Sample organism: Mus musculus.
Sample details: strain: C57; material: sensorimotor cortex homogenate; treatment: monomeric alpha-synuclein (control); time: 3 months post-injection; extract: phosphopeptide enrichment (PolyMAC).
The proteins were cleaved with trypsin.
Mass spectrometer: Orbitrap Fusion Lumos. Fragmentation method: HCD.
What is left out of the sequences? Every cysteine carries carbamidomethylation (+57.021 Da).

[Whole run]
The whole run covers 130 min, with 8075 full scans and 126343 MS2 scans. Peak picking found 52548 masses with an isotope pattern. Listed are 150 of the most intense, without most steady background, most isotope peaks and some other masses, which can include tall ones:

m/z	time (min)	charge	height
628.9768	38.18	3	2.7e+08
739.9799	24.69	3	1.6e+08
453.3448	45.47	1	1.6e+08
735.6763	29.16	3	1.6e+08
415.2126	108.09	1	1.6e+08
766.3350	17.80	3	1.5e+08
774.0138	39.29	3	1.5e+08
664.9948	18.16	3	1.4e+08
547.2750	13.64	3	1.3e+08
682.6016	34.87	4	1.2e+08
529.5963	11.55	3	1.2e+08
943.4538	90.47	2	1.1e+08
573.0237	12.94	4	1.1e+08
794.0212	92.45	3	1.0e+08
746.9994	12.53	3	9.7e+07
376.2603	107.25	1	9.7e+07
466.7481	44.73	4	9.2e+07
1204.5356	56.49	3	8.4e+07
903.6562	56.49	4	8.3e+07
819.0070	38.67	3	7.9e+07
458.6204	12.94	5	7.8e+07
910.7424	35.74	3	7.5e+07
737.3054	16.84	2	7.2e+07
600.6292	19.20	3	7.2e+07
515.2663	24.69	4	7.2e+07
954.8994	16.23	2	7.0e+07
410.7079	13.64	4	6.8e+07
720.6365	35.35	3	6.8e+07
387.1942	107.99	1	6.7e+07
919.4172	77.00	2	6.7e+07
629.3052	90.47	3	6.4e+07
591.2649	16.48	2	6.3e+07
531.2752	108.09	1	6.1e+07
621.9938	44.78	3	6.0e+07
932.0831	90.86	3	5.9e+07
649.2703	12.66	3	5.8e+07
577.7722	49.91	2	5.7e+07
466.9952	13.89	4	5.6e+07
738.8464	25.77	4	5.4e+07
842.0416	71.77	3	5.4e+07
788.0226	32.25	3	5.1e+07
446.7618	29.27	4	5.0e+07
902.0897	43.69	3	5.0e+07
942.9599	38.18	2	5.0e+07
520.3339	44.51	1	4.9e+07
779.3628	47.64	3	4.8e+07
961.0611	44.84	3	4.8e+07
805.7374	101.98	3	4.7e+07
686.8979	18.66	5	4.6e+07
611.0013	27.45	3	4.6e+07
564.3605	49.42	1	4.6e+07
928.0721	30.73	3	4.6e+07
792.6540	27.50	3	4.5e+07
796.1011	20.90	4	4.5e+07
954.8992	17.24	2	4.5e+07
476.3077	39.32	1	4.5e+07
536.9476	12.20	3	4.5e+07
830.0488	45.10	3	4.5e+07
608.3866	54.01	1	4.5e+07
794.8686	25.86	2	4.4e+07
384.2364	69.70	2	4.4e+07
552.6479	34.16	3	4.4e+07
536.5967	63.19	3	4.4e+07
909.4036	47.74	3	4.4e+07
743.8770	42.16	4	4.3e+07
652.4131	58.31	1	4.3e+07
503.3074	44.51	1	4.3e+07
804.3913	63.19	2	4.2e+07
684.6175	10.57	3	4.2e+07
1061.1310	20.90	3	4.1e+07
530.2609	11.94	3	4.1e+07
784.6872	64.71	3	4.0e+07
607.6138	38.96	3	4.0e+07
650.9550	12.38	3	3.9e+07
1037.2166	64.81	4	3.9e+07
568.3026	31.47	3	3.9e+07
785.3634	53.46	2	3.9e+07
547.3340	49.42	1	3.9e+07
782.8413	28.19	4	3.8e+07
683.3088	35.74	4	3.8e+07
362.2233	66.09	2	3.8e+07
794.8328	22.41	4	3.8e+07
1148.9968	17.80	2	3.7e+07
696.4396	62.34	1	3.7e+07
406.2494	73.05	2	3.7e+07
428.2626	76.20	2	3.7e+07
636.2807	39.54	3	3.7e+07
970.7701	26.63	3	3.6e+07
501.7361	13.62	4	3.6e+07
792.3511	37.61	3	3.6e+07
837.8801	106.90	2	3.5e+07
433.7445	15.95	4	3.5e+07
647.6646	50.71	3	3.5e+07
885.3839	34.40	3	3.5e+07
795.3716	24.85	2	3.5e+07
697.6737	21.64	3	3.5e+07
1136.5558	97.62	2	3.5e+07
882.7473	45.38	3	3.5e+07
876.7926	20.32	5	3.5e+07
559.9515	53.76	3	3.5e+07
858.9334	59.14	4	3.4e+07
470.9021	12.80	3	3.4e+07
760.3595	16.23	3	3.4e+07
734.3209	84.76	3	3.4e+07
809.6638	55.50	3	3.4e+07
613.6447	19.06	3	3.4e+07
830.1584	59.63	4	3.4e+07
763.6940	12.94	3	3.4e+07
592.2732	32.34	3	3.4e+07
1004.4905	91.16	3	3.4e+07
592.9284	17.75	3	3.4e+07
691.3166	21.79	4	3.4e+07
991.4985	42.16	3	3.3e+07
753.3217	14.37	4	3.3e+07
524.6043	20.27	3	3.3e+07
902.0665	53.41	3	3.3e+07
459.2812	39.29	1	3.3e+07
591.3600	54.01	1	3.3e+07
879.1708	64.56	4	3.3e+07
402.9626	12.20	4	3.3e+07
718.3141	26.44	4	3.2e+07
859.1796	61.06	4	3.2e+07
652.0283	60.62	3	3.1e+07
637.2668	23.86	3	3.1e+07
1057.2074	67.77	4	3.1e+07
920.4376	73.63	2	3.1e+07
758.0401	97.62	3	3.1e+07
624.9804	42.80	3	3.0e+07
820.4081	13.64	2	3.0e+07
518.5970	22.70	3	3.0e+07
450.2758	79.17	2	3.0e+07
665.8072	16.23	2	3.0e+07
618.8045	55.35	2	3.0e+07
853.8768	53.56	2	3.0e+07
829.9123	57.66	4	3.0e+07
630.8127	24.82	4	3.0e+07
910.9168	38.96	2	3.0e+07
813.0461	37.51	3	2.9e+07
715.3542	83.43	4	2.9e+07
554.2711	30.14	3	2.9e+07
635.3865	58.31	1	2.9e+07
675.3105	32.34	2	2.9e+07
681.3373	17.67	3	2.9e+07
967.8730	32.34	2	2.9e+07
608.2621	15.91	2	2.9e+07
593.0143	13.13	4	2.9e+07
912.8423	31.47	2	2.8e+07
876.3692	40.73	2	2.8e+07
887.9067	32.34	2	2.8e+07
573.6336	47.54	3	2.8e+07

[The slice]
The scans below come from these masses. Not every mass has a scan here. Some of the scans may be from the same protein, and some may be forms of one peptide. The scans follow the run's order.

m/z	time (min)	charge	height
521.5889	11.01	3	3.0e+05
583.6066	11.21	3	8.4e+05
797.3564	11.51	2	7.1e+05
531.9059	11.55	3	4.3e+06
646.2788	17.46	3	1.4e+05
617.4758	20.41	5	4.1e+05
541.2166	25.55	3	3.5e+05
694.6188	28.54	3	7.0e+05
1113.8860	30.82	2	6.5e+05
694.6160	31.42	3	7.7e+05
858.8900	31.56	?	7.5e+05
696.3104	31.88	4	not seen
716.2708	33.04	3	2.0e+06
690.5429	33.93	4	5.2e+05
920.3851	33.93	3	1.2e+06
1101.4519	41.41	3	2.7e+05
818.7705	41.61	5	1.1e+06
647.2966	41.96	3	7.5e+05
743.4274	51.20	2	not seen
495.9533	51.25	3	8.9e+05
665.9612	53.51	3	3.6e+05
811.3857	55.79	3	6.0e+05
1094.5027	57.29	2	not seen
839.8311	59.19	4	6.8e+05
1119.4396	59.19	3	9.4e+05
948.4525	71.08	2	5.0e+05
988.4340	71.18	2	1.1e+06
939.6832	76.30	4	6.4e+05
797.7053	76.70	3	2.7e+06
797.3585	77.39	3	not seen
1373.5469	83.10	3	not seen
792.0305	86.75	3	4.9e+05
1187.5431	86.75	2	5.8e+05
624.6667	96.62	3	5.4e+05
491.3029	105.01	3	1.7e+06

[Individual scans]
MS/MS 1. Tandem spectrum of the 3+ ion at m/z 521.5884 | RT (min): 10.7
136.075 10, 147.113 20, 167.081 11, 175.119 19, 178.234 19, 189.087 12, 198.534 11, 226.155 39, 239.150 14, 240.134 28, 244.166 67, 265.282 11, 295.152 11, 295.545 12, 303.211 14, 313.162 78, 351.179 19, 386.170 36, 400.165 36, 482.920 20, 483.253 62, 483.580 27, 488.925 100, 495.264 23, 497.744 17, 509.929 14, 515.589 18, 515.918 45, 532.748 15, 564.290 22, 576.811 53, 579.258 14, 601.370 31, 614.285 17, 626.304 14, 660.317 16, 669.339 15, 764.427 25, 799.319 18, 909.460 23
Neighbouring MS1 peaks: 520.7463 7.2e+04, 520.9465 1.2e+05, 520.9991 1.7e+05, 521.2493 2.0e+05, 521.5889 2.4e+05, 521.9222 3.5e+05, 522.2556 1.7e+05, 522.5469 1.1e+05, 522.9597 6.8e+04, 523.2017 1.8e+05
Labelled peaks: 147.113 y1+ +K, 244.166 y2+ +P, 601.370 y5+ +TQK, 764.427 y6+ +Y, 576.811 y10++, 660.317 y11++ +S(+79.97), 799.319 b7+, 400.165 b7++, 226.155 y2-H2O+, 313.162 b3-H3PO4+, 564.290 b6-H3PO4+, 351.179 b7-H3PO4++, 488.925 precursor-H3PO4+++, 515.589 precursor-H2O+++, 515.918 precursor-NH3+++, 136.075 imm. Y
Top candidate: RSS(+79.97)PPGHYTQKPK (strong, 85%); alternatively RS(+79.97)SPPGHYTQKPK (very weak, 10%)
The fragments leave the site open.
Source protein: OCIA domain-containing protein 1 (Ociad1, Q9CRD0)

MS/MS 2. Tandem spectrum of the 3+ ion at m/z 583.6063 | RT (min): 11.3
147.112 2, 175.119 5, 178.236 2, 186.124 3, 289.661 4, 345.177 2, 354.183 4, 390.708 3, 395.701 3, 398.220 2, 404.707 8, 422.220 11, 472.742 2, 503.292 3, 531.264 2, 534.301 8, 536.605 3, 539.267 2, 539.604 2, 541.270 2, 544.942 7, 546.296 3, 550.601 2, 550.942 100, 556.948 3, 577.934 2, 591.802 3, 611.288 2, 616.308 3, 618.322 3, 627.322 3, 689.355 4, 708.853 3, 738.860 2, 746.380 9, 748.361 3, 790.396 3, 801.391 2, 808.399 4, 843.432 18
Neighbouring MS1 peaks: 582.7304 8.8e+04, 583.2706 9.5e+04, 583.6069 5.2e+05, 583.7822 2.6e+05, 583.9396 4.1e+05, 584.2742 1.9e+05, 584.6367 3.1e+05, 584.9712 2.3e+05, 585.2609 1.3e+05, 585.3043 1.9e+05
Labelled peaks: 175.119 y1+ +R, 503.292 y4+ +TQV, 618.322 y5+ +D, 689.355 y6+ +A, 345.177 y6++, 746.380 y7+ +G, 843.432 y8+ +P, 422.220 y8++, 472.742 y9++ +T, 289.661 b5-H3PO4++, 354.183 b6-H3PO4++, 808.399 b7-H3PO4+, 404.707 b7-H3PO4++, 738.860 b14-H3PO4++, 550.942 precursor-H3PO4+++, 577.934 precursor-NH3+++
Top candidate: RSHS(+79.97)KETPGADTQVR (weak, 60%); alternatively RS(+79.97)HSKETPGADTQVR (weak, 40%)
The fragments leave the site open.
Source protein: Voltage-dependent N-type calcium channel subunit alpha-1B (Cacna1b, O55017)

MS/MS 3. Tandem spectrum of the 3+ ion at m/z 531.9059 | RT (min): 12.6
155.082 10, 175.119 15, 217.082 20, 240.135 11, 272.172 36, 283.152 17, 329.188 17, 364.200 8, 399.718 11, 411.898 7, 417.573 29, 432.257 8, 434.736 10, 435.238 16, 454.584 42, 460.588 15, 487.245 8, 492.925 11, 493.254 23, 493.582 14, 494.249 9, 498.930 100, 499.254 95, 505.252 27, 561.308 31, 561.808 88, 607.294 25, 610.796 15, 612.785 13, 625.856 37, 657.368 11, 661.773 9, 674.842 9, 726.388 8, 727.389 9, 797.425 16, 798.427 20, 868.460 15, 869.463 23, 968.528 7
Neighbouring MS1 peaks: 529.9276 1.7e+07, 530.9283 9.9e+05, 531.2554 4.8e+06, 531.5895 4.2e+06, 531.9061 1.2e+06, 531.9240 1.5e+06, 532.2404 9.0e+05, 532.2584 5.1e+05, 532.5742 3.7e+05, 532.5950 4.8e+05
Labelled peaks: 175.119 y1+ +R, 272.172 y2+ +P, 494.249 y8++, 607.294 y10++ +PE, 661.773 b11++, 283.152 b3-H3PO4+, 612.785 b11-H3PO4++
Top candidate: RGS(+79.97)PEEATEREPR (strong, 90%)
Source protein: Voltage-dependent N-type calcium channel subunit alpha-1B (Cacna1b, O55017)

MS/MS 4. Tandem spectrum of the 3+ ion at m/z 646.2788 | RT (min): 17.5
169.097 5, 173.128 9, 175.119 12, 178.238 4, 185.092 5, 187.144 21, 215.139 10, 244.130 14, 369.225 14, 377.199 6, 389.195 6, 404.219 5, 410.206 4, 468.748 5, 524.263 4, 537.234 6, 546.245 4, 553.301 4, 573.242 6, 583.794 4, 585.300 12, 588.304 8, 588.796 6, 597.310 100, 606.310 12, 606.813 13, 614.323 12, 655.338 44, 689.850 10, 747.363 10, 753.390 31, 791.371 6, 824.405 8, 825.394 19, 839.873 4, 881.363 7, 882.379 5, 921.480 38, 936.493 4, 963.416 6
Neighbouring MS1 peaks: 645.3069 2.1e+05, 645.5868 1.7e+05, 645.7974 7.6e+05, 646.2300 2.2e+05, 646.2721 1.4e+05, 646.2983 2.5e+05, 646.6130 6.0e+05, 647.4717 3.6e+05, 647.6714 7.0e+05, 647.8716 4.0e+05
Labelled peaks: 175.119 y1+ +R, 585.300 y5+, 753.390 y7+ +PA, 377.199 y7++, 921.480 y9+ +PA, 606.813 y12++ +PGH, 655.338 y13++ +P, 839.873 y16++ +SDS(+79.97), 689.850 y14-H3PO4++, 747.363 y15-H3PO4++, 389.195 int. PPGH
Top candidate: GSNSDS(+79.97)PPGHPAPAPSPER (very strong, 98%)
Source protein: Ankyrin repeat domain-containing protein 63 (Ankrd63, A2ARS0)

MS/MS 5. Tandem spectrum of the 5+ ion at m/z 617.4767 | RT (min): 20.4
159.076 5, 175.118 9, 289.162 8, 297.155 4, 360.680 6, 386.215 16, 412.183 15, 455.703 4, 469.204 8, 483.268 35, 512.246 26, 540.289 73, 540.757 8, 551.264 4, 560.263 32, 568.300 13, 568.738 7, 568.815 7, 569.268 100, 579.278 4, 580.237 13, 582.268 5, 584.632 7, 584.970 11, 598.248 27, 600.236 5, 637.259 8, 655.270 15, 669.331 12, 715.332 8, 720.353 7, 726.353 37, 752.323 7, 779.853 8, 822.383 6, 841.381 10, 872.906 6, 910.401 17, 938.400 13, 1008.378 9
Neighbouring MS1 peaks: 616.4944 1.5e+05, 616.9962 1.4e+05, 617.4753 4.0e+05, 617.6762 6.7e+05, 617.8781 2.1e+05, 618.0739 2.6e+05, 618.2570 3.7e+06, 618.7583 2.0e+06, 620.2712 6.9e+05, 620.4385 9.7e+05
Labelled peaks: 175.118 y1+ +R, 720.353 y6+, 360.680 y6++, 715.332 y12++, 779.853 y13++ +E, 872.906 y15++ +SV, 582.268 y15+++, 159.076 b2+ +SA
Top candidate: SAS(+79.97)QERSLDEGVSVEGEKEHEPHSSHR (very weak, 30%); alternatively SASQERS(+79.97)LDEGVSVEGEKEHEPHSSHR (very weak, 20%); alternatively S(+79.97)ASQERSLDEGVSVEGEKEHEPHSSHR (very weak, 5%); alternatively anything else (weak, 45%)
The fragments leave the site open.
Source protein: Voltage-dependent R-type calcium channel subunit alpha-1E (Cacna1e, Q61290), if the peptide is right

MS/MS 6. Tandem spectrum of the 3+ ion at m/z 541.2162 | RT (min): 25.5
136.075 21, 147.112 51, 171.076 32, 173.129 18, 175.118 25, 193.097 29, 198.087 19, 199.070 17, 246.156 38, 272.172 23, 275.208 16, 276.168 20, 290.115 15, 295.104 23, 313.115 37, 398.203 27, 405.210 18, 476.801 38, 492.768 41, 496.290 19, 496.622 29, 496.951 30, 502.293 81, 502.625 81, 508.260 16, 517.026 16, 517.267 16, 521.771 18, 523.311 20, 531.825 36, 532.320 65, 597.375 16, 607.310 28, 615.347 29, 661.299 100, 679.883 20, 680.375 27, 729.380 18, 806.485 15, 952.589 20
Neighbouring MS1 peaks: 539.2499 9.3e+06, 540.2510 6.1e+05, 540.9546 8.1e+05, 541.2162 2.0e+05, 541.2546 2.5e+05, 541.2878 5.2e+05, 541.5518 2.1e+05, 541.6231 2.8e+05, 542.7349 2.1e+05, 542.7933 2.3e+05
Labelled peaks: 175.118 y1+ +R, 276.168 y2+ +T, 405.210 y3+ +E, 615.347 y5+ +PL, 729.380 y6+ +N
Top candidate: S(+79.97)PDCTHDNPLETR (moderate, 70%); alternatively SPDCT(+79.97)HDNPLETR (very weak, 20%)
The fragments leave the site open.
Source protein: Sodium/potassium-transporting ATPase subunit alpha-3 (Atp1a3, Q6PIC6)

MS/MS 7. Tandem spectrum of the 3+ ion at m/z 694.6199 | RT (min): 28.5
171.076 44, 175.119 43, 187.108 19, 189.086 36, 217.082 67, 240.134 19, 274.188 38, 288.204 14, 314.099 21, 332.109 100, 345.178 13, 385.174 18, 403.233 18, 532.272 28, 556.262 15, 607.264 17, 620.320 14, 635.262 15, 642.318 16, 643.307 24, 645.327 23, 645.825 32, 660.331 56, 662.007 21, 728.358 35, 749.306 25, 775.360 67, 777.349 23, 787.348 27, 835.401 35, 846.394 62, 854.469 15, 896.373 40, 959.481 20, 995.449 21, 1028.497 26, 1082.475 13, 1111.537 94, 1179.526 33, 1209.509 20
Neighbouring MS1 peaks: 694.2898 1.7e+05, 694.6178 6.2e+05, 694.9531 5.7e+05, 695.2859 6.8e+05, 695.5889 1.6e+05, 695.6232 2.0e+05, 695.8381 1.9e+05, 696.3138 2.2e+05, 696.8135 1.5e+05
Labelled peaks: 175.119 y1+ +R, 274.188 y2+ +V, 403.233 y3+ +E, 532.272 y4+ +E, 660.331 y5+ +Q, 775.360 y6+ +D, 846.394 y7+ +A, 959.481 y8+ +L, 217.082 b2+ +TD, 332.109 b3+ +D, 642.318 y5-H2O+, 643.307 y5-NH3+, 1028.497 y9-H3PO4+, 777.349 y13-H3PO4++, 314.099 b3-H2O+, 1209.509 b11-H3PO4+, 189.086 a2+
Top candidate: TDDVS(+79.97)EKTS(+79.97)LADQEEVR (weak, 60%); alternatively TDDVSEKT(+79.97)S(+79.97)LADQEEVR (very weak, 30%); alternatively TDDVS(+79.97)EKT(+79.97)SLADQEEVR (very weak, 5%)
The fragments leave the site open.
Source protein: Phospholipid-transporting ATPase IA (Atp8a1, P70704)

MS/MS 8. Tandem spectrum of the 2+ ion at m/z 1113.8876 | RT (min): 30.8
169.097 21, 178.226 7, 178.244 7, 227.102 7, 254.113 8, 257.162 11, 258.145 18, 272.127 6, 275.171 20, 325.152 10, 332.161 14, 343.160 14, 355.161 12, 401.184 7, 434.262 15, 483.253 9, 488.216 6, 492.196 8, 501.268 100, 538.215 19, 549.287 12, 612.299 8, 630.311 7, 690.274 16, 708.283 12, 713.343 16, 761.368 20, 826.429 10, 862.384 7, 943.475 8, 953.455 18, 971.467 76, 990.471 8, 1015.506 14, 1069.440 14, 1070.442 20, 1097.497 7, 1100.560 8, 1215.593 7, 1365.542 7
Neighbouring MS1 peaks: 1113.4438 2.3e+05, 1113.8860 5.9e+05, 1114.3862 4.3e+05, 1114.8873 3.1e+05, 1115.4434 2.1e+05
Labelled peaks: 275.171 y2+ +QK, 501.268 y4+ +PE, 630.311 y5+ +E, 272.127 b3+ +SSP, 343.160 b4+ +A, 257.162 y2-H2O+, 258.145 y2-NH3+, 483.253 y4-H2O+, 612.299 y5-H2O+, 713.343 y6-H3PO4+, 826.429 y7-H3PO4+, 254.113 b3-H2O+, 325.152 b4-H2O+, 488.216 b5-H2O+, 332.161 int. PAY, 355.161 int. PEQ, 492.196 int. PAYC
Top candidate: SSPAYCTS(+79.97)S(+79.97)SDIT(+79.97)EPEQK (very weak, 15%); alternatively SSPAYCTS(+79.97)SS(+79.97)DIT(+79.97)EPEQK (very weak, 15%); alternatively SSPAYCT(+79.97)S(+79.97)SSDIT(+79.97)EPEQK (very weak, 15%); alternatively SSPAYCT(+79.97)SS(+79.97)SDIT(+79.97)EPEQK (very weak, 10%); alternatively anything else (weak, 45%)
The fragments leave the site open.
Source protein: Ras/Rap GTPase-activating protein SynGAP (Syngap1, F6SEU4), if the peptide is right

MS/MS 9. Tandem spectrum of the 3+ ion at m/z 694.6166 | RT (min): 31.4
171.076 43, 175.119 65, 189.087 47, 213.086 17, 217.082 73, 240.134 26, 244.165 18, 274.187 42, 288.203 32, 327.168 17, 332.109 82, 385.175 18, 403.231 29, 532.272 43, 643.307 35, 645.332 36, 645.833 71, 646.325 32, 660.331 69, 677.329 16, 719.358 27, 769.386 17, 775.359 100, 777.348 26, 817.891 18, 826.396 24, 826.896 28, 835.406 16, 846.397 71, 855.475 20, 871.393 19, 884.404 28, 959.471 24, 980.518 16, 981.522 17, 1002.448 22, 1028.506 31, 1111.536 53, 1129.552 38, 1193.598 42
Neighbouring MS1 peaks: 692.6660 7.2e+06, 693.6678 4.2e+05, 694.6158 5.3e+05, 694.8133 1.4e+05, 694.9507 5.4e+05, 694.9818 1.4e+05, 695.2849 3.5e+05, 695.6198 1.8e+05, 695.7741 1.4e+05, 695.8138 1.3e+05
Labelled peaks: 175.119 y1+ +R, 274.187 y2+ +V, 403.231 y3+ +E, 532.272 y4+ +E, 660.331 y5+ +Q, 775.359 y6+ +D, 846.397 y7+ +A, 959.471 y8+ +L, 217.082 b2+ +TD, 332.109 b3+ +D, 643.307 y5-NH3+, 1028.506 y9-H3PO4+, 1129.552 y10-H3PO4+, 777.348 y13-H3PO4++, 189.087 a2+
Top candidate: TDDVS(+79.97)EKTS(+79.97)LADQEEVR (strong, 90%); alternatively TDDVS(+79.97)EKT(+79.97)SLADQEEVR (very weak, 5%)
The fragments leave the site open.
Source protein: Phospholipid-transporting ATPase IA (Atp8a1, P70704)

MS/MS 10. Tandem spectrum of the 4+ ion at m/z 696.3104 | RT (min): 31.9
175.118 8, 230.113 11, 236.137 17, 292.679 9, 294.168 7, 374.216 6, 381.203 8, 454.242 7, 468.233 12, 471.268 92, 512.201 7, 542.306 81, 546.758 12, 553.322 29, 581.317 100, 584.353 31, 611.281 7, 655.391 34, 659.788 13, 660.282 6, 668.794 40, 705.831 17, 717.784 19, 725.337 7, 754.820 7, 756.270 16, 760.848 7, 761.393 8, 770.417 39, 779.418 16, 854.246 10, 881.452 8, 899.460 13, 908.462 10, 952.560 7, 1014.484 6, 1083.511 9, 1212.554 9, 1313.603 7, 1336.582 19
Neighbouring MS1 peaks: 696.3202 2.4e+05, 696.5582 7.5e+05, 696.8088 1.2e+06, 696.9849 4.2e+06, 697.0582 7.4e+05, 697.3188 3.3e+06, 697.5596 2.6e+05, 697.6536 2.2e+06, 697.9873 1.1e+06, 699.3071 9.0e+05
Labelled peaks: 581.317 b6+
Top candidate: RRGGPGPGM(+15.99)M(+15.99)CGAVSDLLSDTEEDDK (weak, 40%); alternatively anything else (weak, 60%)
Source protein: a variant or close relative of Voltage-dependent R-type calcium channel subunit alpha-1E (Cacna1e, Q61290), if the peptide is right

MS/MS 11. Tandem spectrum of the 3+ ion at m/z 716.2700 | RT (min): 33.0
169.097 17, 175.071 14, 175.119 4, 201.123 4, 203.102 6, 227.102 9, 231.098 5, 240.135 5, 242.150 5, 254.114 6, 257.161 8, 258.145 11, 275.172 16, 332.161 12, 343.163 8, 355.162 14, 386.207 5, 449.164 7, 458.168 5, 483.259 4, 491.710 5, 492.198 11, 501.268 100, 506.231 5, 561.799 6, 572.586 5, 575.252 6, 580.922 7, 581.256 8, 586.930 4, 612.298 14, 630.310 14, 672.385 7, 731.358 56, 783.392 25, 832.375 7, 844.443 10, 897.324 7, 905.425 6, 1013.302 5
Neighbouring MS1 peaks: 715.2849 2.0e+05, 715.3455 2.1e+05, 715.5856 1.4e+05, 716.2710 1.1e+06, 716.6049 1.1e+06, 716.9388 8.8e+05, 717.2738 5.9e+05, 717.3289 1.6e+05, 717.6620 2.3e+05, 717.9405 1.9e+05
Labelled peaks: 275.172 y2+ +QK, 501.268 y4+ +PE, 630.310 y5+ +E, 731.358 y6+ +T, 844.443 y7+ +I, 175.071 b2+ +SS, 343.163 b4+ +PA, 257.161 y2-H2O+, 258.145 y2-NH3+, 386.207 y3-H2O+, 483.259 y4-H2O+, 612.298 y5-H2O+, 254.114 b3-H2O+, 169.097 int. PA, 203.102 int. TE-CO, 227.102 int. EP, 231.098 int. TE, 332.161 int. PAY, 355.162 int. PEQ
Top candidate: SSPAYCTS(+79.97)S(+79.97)SDITEPEQK (very weak, 20%); alternatively SSPAYCTS(+79.97)SS(+79.97)DITEPEQK (very weak, 15%); alternatively SSPAYCTSS(+79.97)S(+79.97)DITEPEQK (very weak, 15%); alternatively SSPAYCT(+79.97)SS(+79.97)SDITEPEQK (very weak, 10%); alternatively anything else (weak, 40%)
The fragments leave the site open.
Source protein: Ras/Rap GTPase-activating protein SynGAP (Syngap1, F6SEU4), if the peptide is right

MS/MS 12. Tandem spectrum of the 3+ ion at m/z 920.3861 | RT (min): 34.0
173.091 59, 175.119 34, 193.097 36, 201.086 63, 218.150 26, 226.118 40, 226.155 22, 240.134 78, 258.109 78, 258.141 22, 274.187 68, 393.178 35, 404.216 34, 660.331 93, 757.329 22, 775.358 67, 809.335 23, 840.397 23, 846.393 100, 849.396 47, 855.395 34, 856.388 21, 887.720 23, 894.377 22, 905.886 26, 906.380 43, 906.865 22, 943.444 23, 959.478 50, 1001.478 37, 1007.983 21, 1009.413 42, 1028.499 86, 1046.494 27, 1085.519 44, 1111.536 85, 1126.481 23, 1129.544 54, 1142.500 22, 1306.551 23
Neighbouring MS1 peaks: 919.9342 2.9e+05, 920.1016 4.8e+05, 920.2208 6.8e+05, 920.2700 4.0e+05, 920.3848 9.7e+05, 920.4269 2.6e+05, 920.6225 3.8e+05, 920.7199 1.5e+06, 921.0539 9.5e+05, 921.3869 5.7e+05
Compared with scan 9, the neutral mass is about 677.31 Da heavier. The peaks in common include that scan's y1+, y2+, y5+, y6+, y7+ and y8+. Shifted by that mass: that scan's b2+ to 894.377 (b8+ here), b3+ to 1009.413 (b9+ here).
Labelled peaks: 175.119 y1+ +R, 274.187 y2+ +V, 660.331 y5+ +QEE, 775.358 y6+ +D, 846.393 y7+ +A, 959.478 y8+ +L, 1126.481 y9+ +S(+79.97), 201.086 b2+ +AE, 258.109 b3+ +G, 894.377 b8+, 1009.413 b9+ +D, 1028.499 y9-H3PO4+, 1129.544 y10-H3PO4+, 1306.551 b12-H3PO4+, 173.091 a2+, 887.720 precursor-H3PO4+++
Top candidate: AEGYEKTDDVS(+79.97)EKTS(+79.97)LADQEEVR (strong, 95%)
Source protein: Phospholipid-transporting ATPase IA (Atp8a1, P70704)

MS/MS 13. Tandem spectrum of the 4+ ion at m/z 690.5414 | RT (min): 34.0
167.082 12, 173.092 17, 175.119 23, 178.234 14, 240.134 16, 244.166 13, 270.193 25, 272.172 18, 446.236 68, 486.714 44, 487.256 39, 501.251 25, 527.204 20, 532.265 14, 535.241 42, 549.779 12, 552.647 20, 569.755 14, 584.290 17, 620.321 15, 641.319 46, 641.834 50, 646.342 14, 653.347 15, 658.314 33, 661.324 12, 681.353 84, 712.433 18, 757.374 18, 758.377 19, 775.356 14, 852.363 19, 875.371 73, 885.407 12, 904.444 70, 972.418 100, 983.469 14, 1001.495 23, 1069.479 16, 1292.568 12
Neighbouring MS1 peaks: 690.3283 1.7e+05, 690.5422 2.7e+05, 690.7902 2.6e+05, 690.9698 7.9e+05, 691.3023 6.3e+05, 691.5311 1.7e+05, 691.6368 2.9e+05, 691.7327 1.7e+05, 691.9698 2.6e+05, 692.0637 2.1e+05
Labelled peaks: 175.119 y1+ +R, 532.265 y4+ +EEV, 775.356 y6+ +DQ, 173.092 a2+
Top candidate: AEGYEKTDDVS(+79.97)EKTS(+79.97)LADQEEVR (very weak, 15%); alternatively AEGYEKT(+79.97)DDVSEKTS(+79.97)LADQEEVR (very weak, 10%); alternatively AEGYEKT(+79.97)DDVS(+79.97)EKTSLADQEEVR (very weak, 5%); alternatively AEGYEKTDDVS(+79.97)EKT(+79.97)SLADQEEVR (very weak, 5%); alternatively anything else (moderate, 65%)
The fragments leave the site open.
Source protein: Phospholipid-transporting ATPase IA (Atp8a1, P70704), if the peptide is right

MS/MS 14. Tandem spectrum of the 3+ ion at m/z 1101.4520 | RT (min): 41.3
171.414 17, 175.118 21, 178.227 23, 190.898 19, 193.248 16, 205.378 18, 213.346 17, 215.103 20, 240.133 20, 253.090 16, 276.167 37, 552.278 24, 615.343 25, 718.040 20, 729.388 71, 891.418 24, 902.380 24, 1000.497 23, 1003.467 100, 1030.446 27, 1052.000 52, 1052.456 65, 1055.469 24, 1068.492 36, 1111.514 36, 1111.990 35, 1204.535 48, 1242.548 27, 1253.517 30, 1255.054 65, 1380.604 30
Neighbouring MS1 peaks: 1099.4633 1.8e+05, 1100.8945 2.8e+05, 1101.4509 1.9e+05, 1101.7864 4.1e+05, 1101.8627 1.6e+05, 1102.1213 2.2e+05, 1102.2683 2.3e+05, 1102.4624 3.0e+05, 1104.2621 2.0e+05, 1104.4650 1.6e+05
Labelled peaks: 175.118 y1+ +R, 276.167 y2+ +T, 615.343 y5+ +PLE, 729.388 y6+ +N, 1242.548 y10+, 1052.456 y17++, 1253.517 y21++, 215.103 b2+ +VD, 1003.467 y17-H3PO4++, 1111.514 y19-H3PO4++, 1204.535 y21-H3PO4++, 1255.054 y22-H3PO4++, 253.090 int. HD
Top candidate: VDNS(+79.97)SLTGESEPQTRS(+79.97)PDCTHDNPLETR (weak, 45%); alternatively VDNSS(+79.97)LTGESEPQTRS(+79.97)PDCTHDNPLETR (very weak, 35%); alternatively VDNS(+79.97)SLTGESEPQT(+79.97)RSPDCTHDNPLETR (very weak, 5%); alternatively anything else (very weak, 15%)
The fragments leave the site open.
Source protein: Sodium/potassium-transporting ATPase subunit alpha-3 (Atp1a3, Q6PIC6)

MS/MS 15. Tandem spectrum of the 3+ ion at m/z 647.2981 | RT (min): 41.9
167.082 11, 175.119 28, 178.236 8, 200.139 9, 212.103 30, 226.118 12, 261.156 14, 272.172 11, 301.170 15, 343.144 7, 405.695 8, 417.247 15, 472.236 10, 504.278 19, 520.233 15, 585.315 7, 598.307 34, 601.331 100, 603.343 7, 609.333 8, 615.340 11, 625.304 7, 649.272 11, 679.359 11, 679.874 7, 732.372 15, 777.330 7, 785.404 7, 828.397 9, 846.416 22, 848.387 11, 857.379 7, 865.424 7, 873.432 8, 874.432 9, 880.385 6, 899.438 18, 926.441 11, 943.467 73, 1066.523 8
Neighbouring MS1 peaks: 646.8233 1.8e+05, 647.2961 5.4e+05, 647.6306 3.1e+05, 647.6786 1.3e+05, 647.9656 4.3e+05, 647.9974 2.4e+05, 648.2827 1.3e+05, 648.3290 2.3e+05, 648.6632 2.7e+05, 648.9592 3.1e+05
Labelled peaks: 175.119 y1+ +R, 417.247 y3+ +IE, 504.278 y4+ +S, 601.331 y5+ +P, 301.170 y5++, 732.372 y6+ +M, 846.416 y7+ +N, 943.467 y8+ +P, 472.236 y8++, 200.139 b2+ +AK, 926.441 y8-NH3+, 828.397 b8-H3PO4+, 899.438 b9-H3PO4+, 212.103 int. PN, 343.144 int. PNM
Top candidate: AKEVS(+79.97)PM(+15.99)SAPNMPSIER (strong, 95%); alternatively AKEVSPM(+15.99)S(+79.97)APNMPSIER (very weak, 5%)
The fragments leave the site open.
Source protein: Voltage-dependent R-type calcium channel subunit alpha-1E (Cacna1e, Q61290)

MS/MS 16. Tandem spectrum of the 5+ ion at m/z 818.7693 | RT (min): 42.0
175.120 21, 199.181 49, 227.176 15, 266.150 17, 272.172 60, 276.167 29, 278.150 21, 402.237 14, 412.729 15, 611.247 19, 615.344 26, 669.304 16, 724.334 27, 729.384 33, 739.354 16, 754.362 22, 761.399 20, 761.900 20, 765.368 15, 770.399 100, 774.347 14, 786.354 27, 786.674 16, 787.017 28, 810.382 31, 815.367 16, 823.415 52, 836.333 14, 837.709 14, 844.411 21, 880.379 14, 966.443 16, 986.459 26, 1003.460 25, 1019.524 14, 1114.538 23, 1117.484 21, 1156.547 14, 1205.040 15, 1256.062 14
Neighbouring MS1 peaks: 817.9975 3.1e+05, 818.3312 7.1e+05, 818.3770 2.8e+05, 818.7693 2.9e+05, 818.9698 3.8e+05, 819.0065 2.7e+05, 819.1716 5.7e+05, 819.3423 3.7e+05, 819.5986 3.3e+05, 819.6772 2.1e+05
Labelled peaks: 175.120 y1+ +R, 276.167 y2+ +T, 615.344 y5+ +PLE, 729.384 y6+ +N, 844.411 y7+ +D, 1117.484 y29+++, 227.176 b2+ +II, 739.354 b7+, 1156.547 b22++, 823.415 b23+++ +R, 880.379 y14-H2O++, 1003.460 y17-H3PO4++, 199.181 a2+
Top candidate: IISAHGCKVDNSSLTGESEPQTRS(+79.97)PDCTHDNPLETR via the M+1 peak (weak, 60%); alternatively IISAHGCKVDNSSLTGESEPQTRSPDCT(+79.97)HDNPLETR via the M+1 peak (very weak, 10%); alternatively IISAHGCKVDNSSLTGESEPQT(+79.97)RSPDCTHDNPLETR via the M+1 peak (very weak, 10%); alternatively anything else (very weak, 20%)
The fragments leave the site open.
Source protein: Sodium/potassium-transporting ATPase subunit alpha-3 (Atp1a3, Q6PIC6), if the peptide is right

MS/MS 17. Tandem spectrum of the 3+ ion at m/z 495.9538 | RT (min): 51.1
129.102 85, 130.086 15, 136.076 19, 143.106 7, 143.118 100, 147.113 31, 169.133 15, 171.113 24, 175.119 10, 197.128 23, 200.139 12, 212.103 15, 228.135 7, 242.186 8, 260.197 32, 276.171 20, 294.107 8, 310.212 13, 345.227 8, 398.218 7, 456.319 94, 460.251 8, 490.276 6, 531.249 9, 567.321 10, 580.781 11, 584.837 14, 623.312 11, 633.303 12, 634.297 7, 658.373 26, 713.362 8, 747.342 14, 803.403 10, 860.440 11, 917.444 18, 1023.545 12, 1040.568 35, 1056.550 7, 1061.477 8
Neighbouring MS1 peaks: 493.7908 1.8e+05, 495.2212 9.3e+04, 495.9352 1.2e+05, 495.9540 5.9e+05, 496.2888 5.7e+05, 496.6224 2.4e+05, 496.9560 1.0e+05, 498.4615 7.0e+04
Labelled peaks: 147.113 y1+ +K, 260.197 y2+ +L, 456.319 y4+ +PV, 1040.568 y10+, 584.837 y11++ +K, 658.373 y12++ +F, 171.113 b2+ +AV, 803.403 b8+, 917.444 b9+ +N, 129.102 y1-H2O+, 130.086 y1-NH3+, 242.186 y2-H2O+, 1023.545 y10-NH3+, 143.118 a2+, 490.276 precursor-NH3+++, 169.133 int. PV-CO, 197.128 int. PV, 200.139 int. NI-CO, 228.135 int. NI, 276.171 int. FK, 310.212 int. IPV
Top candidate: AVFKGGQDNIPVLK (very strong, 99%)
Source protein: Sodium/potassium-transporting ATPase subunit alpha-3 (Atp1a3, Q6PIC6)

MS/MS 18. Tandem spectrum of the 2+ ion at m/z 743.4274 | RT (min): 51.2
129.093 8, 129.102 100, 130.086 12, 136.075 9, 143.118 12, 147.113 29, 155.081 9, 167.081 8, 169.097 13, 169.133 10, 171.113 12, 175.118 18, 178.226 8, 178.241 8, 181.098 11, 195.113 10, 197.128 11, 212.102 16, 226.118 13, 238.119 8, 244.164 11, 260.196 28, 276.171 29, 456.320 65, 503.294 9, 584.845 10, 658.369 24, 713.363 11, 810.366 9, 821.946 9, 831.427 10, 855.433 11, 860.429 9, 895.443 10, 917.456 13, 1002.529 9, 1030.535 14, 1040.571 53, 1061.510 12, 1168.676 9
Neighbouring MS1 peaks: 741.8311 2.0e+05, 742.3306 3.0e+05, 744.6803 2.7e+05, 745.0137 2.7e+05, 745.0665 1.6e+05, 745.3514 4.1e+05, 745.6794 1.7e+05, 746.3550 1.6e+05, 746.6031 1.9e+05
The same neutral mass as scan 17, in a different charge state and at about the same time. The peaks in common include that scan's b2+, b9+, y1+, y2+, y4+, y10+, y11++ and y12++.
Labelled peaks: 147.113 y1+ +K, 260.196 y2+ +L, 456.320 y4+ +PV, 1040.571 y10+, 1168.676 y11+ +K, 584.845 y11++, 658.369 y12++ +F, 171.113 b2+ +AV, 503.294 b5+ +FKG, 917.456 b9+, 1030.535 b10+ +I, 129.102 y1-H2O+, 130.086 y1-NH3+, 143.118 a2+, 169.133 int. PV-CO, 197.128 int. PV, 276.171 int. FK
Top candidate: AVFKGGQDNIPVLK (very strong, 99%)
Source protein: Sodium/potassium-transporting ATPase subunit alpha-3 (Atp1a3, Q6PIC6)

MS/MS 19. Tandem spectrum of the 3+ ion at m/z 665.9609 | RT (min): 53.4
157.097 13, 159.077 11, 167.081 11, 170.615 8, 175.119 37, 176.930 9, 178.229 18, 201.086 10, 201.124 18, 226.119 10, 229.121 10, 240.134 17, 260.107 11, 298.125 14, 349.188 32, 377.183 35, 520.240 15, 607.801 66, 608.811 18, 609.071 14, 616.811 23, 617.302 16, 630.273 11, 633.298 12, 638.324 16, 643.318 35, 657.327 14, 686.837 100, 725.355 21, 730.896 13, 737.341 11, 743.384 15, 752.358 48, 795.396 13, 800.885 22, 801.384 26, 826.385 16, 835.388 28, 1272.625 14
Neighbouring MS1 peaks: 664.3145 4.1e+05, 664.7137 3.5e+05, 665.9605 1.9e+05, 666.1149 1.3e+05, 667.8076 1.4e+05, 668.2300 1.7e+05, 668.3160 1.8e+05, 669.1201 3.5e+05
Labelled peaks: 175.119 y1+ +R, 607.801 y10++, 643.318 y11++ +A, 686.837 y12++ +S, 752.358 y13++ +M, 800.885 y14++ +P, 229.121 b2+ +EV, 835.388 y15-H3PO4++, 201.124 a2+, 633.298 precursor-H3PO4+++, 159.077 int. SA, 801.384 y14++ M+1
Top candidate: EVS(+79.97)PMSAPNMPSIERDR (strong, 90%)
Source protein: Voltage-dependent R-type calcium channel subunit alpha-1E (Cacna1e, Q61290)

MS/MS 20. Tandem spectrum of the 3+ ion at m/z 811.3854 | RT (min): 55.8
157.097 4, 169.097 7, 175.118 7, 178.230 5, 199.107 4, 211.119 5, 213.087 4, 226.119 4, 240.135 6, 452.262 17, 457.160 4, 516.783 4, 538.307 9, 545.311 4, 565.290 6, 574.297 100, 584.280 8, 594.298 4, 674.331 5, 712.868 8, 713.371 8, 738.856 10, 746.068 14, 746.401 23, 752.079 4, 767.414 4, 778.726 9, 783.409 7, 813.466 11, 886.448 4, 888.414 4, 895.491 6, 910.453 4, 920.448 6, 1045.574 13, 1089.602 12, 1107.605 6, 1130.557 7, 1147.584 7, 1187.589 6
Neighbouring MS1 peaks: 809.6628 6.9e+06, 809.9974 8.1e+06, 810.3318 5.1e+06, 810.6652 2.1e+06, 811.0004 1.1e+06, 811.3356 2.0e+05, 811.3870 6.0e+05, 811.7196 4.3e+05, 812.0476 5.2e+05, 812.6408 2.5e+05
Labelled peaks: 175.118 y1+ +R, 452.262 b8++, 516.783 b9++ +E, 1147.584 b10+ +D, 574.297 b10++, 1187.589 y11-H3PO4+, 594.298 y11-H3PO4++, 211.119 b2-NH3+, 1130.557 b10-NH3+, 565.290 b10-H2O++, 712.868 b13-H3PO4++, 778.726 precursor-H3PO4+++, 213.087 int. PD, 457.160 int. PDED, 713.371 b13-H3PO4++ M+1
Top candidate: ARPRPLPDEDPPT(+79.97)PSIASLS(+79.97)R (very weak, 35%); alternatively ARPRPLPDEDPPT(+79.97)PSIAS(+79.97)LSR (very weak, 35%); alternatively ARPRPLPDEDPPT(+79.97)PS(+79.97)IASLSR (very weak, 15%); alternatively anything else (very weak, 15%)
The fragments leave the site open.
Source protein: Gastrin/cholecystokinin type B receptor (Cckbr, P56481)

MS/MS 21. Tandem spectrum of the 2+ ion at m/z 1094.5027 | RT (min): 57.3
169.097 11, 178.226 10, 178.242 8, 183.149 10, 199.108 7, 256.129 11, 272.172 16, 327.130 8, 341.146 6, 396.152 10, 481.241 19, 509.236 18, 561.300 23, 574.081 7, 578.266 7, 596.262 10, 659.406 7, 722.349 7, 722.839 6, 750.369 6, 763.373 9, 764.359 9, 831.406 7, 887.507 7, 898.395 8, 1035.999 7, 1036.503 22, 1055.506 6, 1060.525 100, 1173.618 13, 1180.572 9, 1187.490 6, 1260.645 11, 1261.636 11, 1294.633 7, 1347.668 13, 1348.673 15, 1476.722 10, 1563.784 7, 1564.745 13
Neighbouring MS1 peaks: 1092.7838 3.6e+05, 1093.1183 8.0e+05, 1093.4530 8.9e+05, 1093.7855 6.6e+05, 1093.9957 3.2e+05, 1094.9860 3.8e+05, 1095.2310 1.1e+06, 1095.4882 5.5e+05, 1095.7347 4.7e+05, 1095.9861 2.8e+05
Labelled peaks: 272.172 y2+ +PR, 561.300 y5+ +TST, 1060.525 y10+, 1173.618 y11+ +I, 1260.645 y12+ +S, 1347.668 y13+ +S, 1476.722 y14+ +E, 327.130 b4-NH3+, 199.108 int. TP, 1348.673 y13+ M+1
Top candidate: QGTGS(+79.97)LSESSIPSISDTSTPR via the M+1 peak (weak, 50%); alternatively QGTGSLS(+79.97)ESSIPSISDTSTPR via the M+1 peak (very weak, 35%); alternatively anything else (very weak, 15%)
The fragments leave the site open.
Source protein: Voltage-dependent R-type calcium channel subunit alpha-1E (Cacna1e, Q61290)

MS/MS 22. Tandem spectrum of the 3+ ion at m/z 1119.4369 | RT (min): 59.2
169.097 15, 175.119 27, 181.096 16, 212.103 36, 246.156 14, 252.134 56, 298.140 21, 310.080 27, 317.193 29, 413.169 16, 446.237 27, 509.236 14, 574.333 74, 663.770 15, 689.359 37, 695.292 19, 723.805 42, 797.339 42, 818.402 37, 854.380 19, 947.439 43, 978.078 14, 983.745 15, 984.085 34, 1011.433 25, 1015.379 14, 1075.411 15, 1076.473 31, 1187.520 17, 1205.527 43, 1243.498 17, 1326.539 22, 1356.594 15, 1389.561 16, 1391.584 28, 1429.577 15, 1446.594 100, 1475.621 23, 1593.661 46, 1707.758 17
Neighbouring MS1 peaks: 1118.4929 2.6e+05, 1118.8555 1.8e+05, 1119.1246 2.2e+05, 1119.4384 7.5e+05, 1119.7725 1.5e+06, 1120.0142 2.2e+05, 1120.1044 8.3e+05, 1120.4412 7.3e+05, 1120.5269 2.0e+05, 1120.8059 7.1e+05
Labelled peaks: 175.119 y1+ +R, 246.156 y2+ +A, 317.193 y3+ +A, 446.237 y4+ +E, 574.333 y5+ +K, 689.359 y6+ +D, 818.402 y7+ +E, 947.439 y8+ +E, 1076.473 y9+ +E, 1205.527 y10+ +E, 310.080 b3+ +GAT(+79.97), 1187.520 y10-H2O+, 1389.561 y12-H3PO4+, 695.292 y12-H3PO4++, 1446.594 y13-H3PO4+, 723.805 y13-H3PO4++, 1593.661 y14-H3PO4+, 797.339 y14-H3PO4++, 212.103 b3-H3PO4+, 509.236 b6-H3PO4+, 169.097 int. PA, 298.140 int. PAE, 413.169 int. PAED
Top candidate: GAT(+79.97)PAEDDEDKDIDLFGS(+79.97)DEEEEDKEAAR (very strong, 99%)
Source protein: Elongation factor 1-delta (Eef1d, Q91VK2)

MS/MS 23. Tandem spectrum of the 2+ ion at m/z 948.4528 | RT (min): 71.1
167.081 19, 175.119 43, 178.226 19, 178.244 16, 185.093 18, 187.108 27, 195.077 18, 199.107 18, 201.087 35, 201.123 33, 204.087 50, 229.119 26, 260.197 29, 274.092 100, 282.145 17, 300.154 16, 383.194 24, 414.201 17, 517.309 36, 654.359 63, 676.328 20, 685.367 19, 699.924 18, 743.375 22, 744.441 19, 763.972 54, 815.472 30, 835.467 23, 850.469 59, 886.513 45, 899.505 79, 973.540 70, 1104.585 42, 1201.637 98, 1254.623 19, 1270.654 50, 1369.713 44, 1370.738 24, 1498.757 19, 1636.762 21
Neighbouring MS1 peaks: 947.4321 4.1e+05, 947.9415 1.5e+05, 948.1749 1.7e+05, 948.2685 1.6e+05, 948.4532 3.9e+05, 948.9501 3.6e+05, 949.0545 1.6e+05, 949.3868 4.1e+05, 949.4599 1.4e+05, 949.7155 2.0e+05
Labelled peaks: 175.119 y1+ +R, 517.309 y5+, 744.441 y7+ +NI, 815.472 y8+ +A, 886.513 y9+ +A, 973.540 y10+ +S, 1104.585 y11+ +M, 1201.637 y12+ +P, 229.119 b2+ +EV, 300.154 b3+ +A, 1270.654 y13-H3PO4+, 1369.713 y14-H3PO4+, 685.367 y14-H3PO4++, 1498.757 y15-H3PO4+, 282.145 b3-H2O+, 201.123 a2+, 201.087 int. AE
Top candidate: EVAEVS(+79.97)PMSAANISIAAR (very strong, 99%)
Source protein: Voltage-dependent N-type calcium channel subunit alpha-1B (Cacna1b, O55017)

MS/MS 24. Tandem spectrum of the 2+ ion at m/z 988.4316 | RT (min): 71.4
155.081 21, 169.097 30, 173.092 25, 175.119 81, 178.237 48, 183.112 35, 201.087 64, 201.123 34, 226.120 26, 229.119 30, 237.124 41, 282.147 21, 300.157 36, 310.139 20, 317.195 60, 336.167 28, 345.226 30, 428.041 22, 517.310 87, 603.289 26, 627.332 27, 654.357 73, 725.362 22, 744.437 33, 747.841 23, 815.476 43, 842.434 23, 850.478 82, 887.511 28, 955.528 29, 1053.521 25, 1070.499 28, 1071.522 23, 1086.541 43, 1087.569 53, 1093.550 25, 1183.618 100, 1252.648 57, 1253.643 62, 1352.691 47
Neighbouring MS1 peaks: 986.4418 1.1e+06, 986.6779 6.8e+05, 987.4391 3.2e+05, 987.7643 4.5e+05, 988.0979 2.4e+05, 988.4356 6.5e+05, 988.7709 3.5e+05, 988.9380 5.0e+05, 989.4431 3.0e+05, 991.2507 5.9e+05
Relative to scan 23, the neutral mass is about 79.96 Da heavier. Recurring here: scan 23's b2+, b3+, y1+, y5+, y7+ and y8+. Shifted by that mass: that scan's y10+ to 1053.521.
Labelled peaks: 175.119 y1+ +R, 317.195 y3+ +AA, 517.310 y5+ +SI, 744.437 y7+ +NI, 815.476 y8+ +A, 1053.521 y10+ +S(+79.97)A, 229.119 b2+ +EV, 300.157 b3+ +A, 955.528 y10-H3PO4+, 1183.618 y12-H3PO4+, 282.147 b3-H2O+, 201.123 a2+
Top candidate: EVAEVS(+79.97)PMS(+79.97)AANISIAAR (very strong, 99%)
Source protein: Voltage-dependent N-type calcium channel subunit alpha-1B (Cacna1b, O55017)

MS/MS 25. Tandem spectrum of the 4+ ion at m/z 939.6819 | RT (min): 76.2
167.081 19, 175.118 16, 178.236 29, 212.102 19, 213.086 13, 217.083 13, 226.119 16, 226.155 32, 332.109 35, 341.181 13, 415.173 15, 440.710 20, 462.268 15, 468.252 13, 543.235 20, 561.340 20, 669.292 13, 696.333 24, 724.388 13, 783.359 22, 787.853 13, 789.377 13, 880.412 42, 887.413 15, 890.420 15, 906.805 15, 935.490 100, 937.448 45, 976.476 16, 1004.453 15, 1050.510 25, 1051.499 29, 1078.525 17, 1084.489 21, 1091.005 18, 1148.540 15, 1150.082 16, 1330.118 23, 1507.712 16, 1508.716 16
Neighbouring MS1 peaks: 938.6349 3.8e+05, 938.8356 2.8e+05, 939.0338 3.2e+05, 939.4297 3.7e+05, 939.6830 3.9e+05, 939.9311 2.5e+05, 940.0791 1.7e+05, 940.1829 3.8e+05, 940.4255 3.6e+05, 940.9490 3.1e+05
Labelled peaks: 175.118 y1+ +R, 696.333 y6+, 783.359 y7+ +S, 880.412 y8+ +P, 440.710 y8++, 937.448 y9+ +G, 1084.489 y10+ +F, 217.083 b2+ +SE, 332.109 b3+ +D, 1330.118 y25-NH3++
Top candidate: SEDLSS(+79.97)GVPKPPAASILHSHSYSDEFGPSGTDFTR (very weak, 10%); alternatively SEDLSSGVPKPPAAS(+79.97)ILHSHSYSDEFGPSGTDFTR (very weak, 10%); alternatively SEDLS(+79.97)SGVPKPPAASILHSHSYSDEFGPSGTDFTR (very weak, 10%); alternatively SEDLSSGVPKPPAASILHS(+79.97)HSYSDEFGPSGTDFTR (very weak, 10%); alternatively anything else (weak, 60%)
The fragments leave the site open.
Source protein: Ras/Rap GTPase-activating protein SynGAP (Syngap1, F6SEU4), if the peptide is right

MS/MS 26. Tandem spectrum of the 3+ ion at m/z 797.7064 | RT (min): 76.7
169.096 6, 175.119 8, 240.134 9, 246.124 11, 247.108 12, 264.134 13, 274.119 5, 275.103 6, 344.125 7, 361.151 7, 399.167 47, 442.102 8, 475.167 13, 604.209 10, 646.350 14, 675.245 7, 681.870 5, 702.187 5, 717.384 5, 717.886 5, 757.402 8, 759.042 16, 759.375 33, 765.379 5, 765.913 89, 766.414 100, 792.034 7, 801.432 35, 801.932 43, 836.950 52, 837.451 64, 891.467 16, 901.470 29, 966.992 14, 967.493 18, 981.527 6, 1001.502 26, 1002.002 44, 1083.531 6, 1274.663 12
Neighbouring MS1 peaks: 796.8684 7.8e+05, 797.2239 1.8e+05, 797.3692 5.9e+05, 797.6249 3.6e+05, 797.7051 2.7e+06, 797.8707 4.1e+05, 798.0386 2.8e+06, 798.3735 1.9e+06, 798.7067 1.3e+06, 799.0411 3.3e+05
Labelled peaks: 175.119 y1+ +R, 891.467 y8+, 646.350 y11++ +PFR, 681.870 y12++ +A, 717.384 y13++ +A, 765.913 y14++ +P, 801.432 y15++ +A, 836.950 y16++ +A, 901.470 y17++ +E, 966.992 y18++ +M, 1274.663 y11-NH3+, 757.402 y14-NH3++, 1001.502 y19-H3PO4++, 274.119 b2-H2O+, 275.103 b2-NH3+, 361.151 b3-H3PO4+, 442.102 b3-NH3+, 702.187 b5-NH3+, 264.134 a2+, 792.034 precursor-NH3+++, 169.096 int. AP, 240.134 int. AAP, 717.886 y13++ M+1, 766.414 y14++ M+1, 801.932 y15++ M+1, 837.451 y16++ M+1, 967.493 y18++ M+1, 1002.002 y19-H3PO4++ M+1
Top candidate: QYS(+79.97)MEAAPAAPFRPSQGFLSR (very strong, 99%)
Source protein: Ras/Rap GTPase-activating protein SynGAP (Syngap1, F6SEU4)

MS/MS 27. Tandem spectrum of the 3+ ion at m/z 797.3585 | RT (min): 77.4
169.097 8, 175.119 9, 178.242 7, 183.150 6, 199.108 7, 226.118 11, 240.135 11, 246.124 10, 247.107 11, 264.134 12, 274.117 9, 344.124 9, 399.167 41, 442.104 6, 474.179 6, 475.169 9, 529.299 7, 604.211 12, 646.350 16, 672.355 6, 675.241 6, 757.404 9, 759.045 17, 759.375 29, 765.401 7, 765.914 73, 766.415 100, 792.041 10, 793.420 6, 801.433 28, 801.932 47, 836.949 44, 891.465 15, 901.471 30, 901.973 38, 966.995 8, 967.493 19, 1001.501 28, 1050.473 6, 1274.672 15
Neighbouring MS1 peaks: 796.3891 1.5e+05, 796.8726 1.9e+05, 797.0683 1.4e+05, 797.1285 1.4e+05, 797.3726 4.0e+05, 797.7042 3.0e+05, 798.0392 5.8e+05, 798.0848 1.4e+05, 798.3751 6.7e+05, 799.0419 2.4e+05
Relative to scan 26, this peptide measures about 1.04 Da lighter. Recurring here: scan 26's y1+, y8+, y11++, y14++, y15++, y16++ and y17++.
Labelled peaks: 175.119 y1+ +R, 891.465 y8+, 646.350 y11++ +PFR, 765.914 y14++ +PAA, 801.433 y15++ +A, 836.949 y16++ +A, 901.471 y17++ +E, 442.104 b3+ +(-17.03)-QYS(+79.97), 1274.672 y11-NH3+, 757.404 y14-NH3++, 344.124 b3-H3PO4+, 247.107 a2+, 240.135 int. AAP, 766.415 y14++ M+1, 801.932 y15++ M+1, 901.973 y17++ M+1
Top candidate: (-17.03)-QYS(+79.97)M(+15.99)EAAPAAPFRPSQGFLSR (moderate, 65%); alternatively (-17.03)-QY(+79.97)SM(+15.99)EAAPAAPFRPSQGFLSR (very weak, 20%)
The fragments leave the site open.
Source protein: Ras/Rap GTPase-activating protein SynGAP (Syngap1, F6SEU4)

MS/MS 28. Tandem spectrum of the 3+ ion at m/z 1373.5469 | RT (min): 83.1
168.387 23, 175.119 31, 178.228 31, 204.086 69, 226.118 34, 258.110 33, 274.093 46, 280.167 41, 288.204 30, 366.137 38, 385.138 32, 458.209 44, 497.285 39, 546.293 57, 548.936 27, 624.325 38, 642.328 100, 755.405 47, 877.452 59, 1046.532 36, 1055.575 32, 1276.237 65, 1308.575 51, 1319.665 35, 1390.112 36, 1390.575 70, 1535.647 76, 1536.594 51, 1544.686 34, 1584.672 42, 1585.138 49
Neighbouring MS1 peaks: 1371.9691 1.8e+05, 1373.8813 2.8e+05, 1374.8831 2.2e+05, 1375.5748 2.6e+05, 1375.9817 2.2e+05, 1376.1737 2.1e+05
Labelled peaks: 175.119 y1+ +R, 288.204 y2+ +L, 546.293 y4+ +EE, 458.209 b4+, 642.328 b6+ +LA, 755.405 b7+ +L, 1046.532 b10+ +PGH, 280.167 b3-H2O+, 624.325 b6-H2O+, 226.118 int. PGA
Top candidate: SPLCLALPGHPGALEGRPEEDEDT(+79.97)EDS(+79.97)EES(+79.97)DEELR (weak, 45%); alternatively anything else (weak, 55%)
Source protein: Serine/threonine-protein kinase LMTK1 (Aatk, Q80YE4), if the peptide is right

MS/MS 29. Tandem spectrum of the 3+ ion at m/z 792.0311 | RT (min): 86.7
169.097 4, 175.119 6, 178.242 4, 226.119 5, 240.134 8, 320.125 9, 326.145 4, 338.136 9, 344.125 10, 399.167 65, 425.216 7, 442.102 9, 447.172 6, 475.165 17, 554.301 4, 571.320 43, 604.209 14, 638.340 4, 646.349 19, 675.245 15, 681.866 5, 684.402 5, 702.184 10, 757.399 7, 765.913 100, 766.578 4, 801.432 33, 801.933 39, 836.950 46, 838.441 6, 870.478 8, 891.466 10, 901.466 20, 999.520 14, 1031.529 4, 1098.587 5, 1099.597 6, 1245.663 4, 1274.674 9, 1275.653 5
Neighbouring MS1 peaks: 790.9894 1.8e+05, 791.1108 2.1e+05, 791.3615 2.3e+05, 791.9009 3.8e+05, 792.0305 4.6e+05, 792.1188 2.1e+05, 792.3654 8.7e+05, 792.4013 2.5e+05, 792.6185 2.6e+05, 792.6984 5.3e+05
Against scan 26, the neutral mass is about 17.03 Da lighter. Shared peaks include scan 26's y1+, y8+, y11++, y12++, y14++, y15++, y16++ and y17++.
Labelled peaks: 175.119 y1+ +R, 891.466 y8+, 646.349 y11++ +PFR, 681.866 y12++ +A, 765.913 y14++ +PA, 801.432 y15++ +A, 836.950 y16++ +A, 901.466 y17++ +E, 442.102 b3+ +(-17.03)-QYS(+79.97), 702.184 b5+ +ME, 1274.674 y11-NH3+, 757.399 y14-NH3++, 344.125 b3-H3PO4+, 475.165 b4-H3PO4+, 604.209 b5-H3PO4+, 675.245 b6-H3PO4+, 169.097 int. AP, 240.134 int. AAP, 801.933 y15++ M+1
Top candidate: (-17.03)-QYS(+79.97)MEAAPAAPFRPSQGFLSR (strong, 90%)
Source protein: Ras/Rap GTPase-activating protein SynGAP (Syngap1, F6SEU4)

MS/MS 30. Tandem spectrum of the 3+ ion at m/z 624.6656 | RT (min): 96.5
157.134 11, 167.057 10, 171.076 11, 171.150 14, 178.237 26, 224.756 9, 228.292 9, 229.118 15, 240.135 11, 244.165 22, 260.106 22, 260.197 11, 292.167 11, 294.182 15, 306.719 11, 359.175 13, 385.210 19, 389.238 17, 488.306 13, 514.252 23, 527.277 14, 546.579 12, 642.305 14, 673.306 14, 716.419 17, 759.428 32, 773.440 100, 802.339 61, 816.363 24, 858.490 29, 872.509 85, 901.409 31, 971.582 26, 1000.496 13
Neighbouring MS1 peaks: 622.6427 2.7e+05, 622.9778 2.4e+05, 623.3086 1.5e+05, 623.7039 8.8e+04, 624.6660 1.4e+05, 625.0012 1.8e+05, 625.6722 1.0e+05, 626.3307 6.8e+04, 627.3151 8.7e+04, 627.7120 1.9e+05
Labelled peaks: 260.197 y2+ +IK, 389.238 y3+ +E, 488.306 y4+ +V, 716.419 y6+ +DL, 773.440 y7+ +G, 872.509 y8+ +V, 971.582 y9+ +V, 260.106 b2+ +MQ, 359.175 b3+ +V, 802.339 b7+, 901.409 b8+ +V, 229.118 int. EV, 385.210 int. VGDL
Top candidate: MQVNAEEVVVGDLVEIK (very strong, 99%)
Source protein: Sodium/potassium-transporting ATPase subunit alpha-3 (Atp1a3, Q6PIC6)

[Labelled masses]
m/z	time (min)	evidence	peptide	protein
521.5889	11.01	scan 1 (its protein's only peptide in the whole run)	RSS(+79.97)PPGHYTQKPK (site uncertain)	Ociad1 (rests on one peptide)
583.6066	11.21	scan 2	RSHS(+79.97)KETPGADTQVR (site uncertain)	Cacna1b
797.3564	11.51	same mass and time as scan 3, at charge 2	RGS(+79.97)PEEATEREPR	Cacna1b
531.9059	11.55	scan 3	RGS(+79.97)PEEATEREPR	Cacna1b
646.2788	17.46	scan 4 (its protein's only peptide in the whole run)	GSNSDS(+79.97)PPGHPAPAPSPER	Ankrd63 (rests on one peptide)
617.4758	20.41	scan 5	SAS(+79.97)QERSLDEGVSVEGEKEHEPHSSHR (only a guess)	Cacna1e, if the peptide is right
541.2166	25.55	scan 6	S(+79.97)PDCTHDNPLETR (site uncertain)	Atp1a3
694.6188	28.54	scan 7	TDDVS(+79.97)EKTS(+79.97)LADQEEVR (site uncertain)	Atp8a1
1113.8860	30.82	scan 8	SSPAYCTS(+79.97)S(+79.97)SDIT(+79.97)EPEQK (only a guess)	Syngap1, if the peptide is right
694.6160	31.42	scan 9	TDDVS(+79.97)EKTS(+79.97)LADQEEVR (site uncertain)	Atp8a1
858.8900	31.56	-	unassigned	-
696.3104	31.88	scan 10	RRGGPGPGM(+15.99)M(+15.99)CGAVSDLLSDTEEDDK (only a guess)	a variant or close relative of Cacna1e, if the peptide is right
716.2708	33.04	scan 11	SSPAYCTS(+79.97)S(+79.97)SDITEPEQK (only a guess)	Syngap1, if the peptide is right
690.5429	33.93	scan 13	AEGYEKTDDVS(+79.97)EKTS(+79.97)LADQEEVR (only a guess)	Atp8a1, if the peptide is right
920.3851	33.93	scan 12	AEGYEKTDDVS(+79.97)EKTS(+79.97)LADQEEVR	Atp8a1
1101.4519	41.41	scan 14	VDNS(+79.97)SLTGESEPQTRS(+79.97)PDCTHDNPLETR (site uncertain)	Atp1a3
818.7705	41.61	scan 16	IISAHGCKVDNSSLTGESEPQTRS(+79.97)PDCTHDNPLETR via the M+1 peak (uncertain)	Atp1a3, if the peptide is right
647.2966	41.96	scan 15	AKEVS(+79.97)PM(+15.99)SAPNMPSIER (site uncertain)	Cacna1e
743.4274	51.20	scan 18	AVFKGGQDNIPVLK	Atp1a3
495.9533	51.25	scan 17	AVFKGGQDNIPVLK	Atp1a3
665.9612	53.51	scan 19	EVS(+79.97)PMSAPNMPSIERDR	Cacna1e
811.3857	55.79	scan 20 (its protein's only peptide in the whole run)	ARPRPLPDEDPPT(+79.97)PSIASLS(+79.97)R (site uncertain)	Cckbr (rests on one peptide)
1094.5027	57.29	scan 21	QGTGS(+79.97)LSESSIPSISDTSTPR via the M+1 peak (site uncertain)	Cacna1e
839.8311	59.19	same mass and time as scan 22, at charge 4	GAT(+79.97)PAEDDEDKDIDLFGS(+79.97)DEEEEDKEAAR	Eef1d
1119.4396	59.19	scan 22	GAT(+79.97)PAEDDEDKDIDLFGS(+79.97)DEEEEDKEAAR	Eef1d
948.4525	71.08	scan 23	EVAEVS(+79.97)PMSAANISIAAR	Cacna1b
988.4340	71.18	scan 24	EVAEVS(+79.97)PMS(+79.97)AANISIAAR	Cacna1b
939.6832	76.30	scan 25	SEDLSS(+79.97)GVPKPPAASILHSHSYSDEFGPSGTDFTR (only a guess)	Syngap1, if the peptide is right
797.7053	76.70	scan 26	QYS(+79.97)MEAAPAAPFRPSQGFLSR	Syngap1
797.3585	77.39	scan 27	(-17.03)-QYS(+79.97)M(+15.99)EAAPAAPFRPSQGFLSR (site uncertain)	Syngap1
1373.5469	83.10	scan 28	SPLCLALPGHPGALEGRPEEDEDT(+79.97)EDS(+79.97)EES(+79.97)DEELR (only a guess)	Aatk, if the peptide is right
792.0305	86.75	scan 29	(-17.03)-QYS(+79.97)MEAAPAAPFRPSQGFLSR	Syngap1
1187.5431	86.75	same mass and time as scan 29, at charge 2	(-17.03)-QYS(+79.97)MEAAPAAPFRPSQGFLSR	Syngap1
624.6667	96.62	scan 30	MQVNAEEVVVGDLVEIK	Atp1a3
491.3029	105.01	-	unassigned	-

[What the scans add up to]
- Scans 2, 3, 23 and 24: 3 peptides of Voltage-dependent N-type calcium channel subunit alpha-1B (Cacna1b, O55017). These scans cover residues 740-757, 889-903 and 913-925 of its 2327 residues.
- Scans 6, 14, 17, 18 and 30: 4 peptides of Sodium/potassium-transporting ATPase subunit alpha-3 (Atp1a3, Q6PIC6). These scans cover residues 168-184, 203-230 and 421-434 of its 1013 residues. Scan 16 may belong here too.
- Scans 7, 9 and 12: 2 peptides of Phospholipid-transporting ATPase IA (Atp8a1, P70704). These scans cover residues 15-37 of its 1164 residues. Scan 13 may belong here too.
- Scans 15, 19 and 21: 3 peptides of Voltage-dependent R-type calcium channel subunit alpha-1E (Cacna1e, Q61290). These scans cover residues 733-751 and 2093-2113 of its 2272 residues. Scans 5 and 10 may belong here too.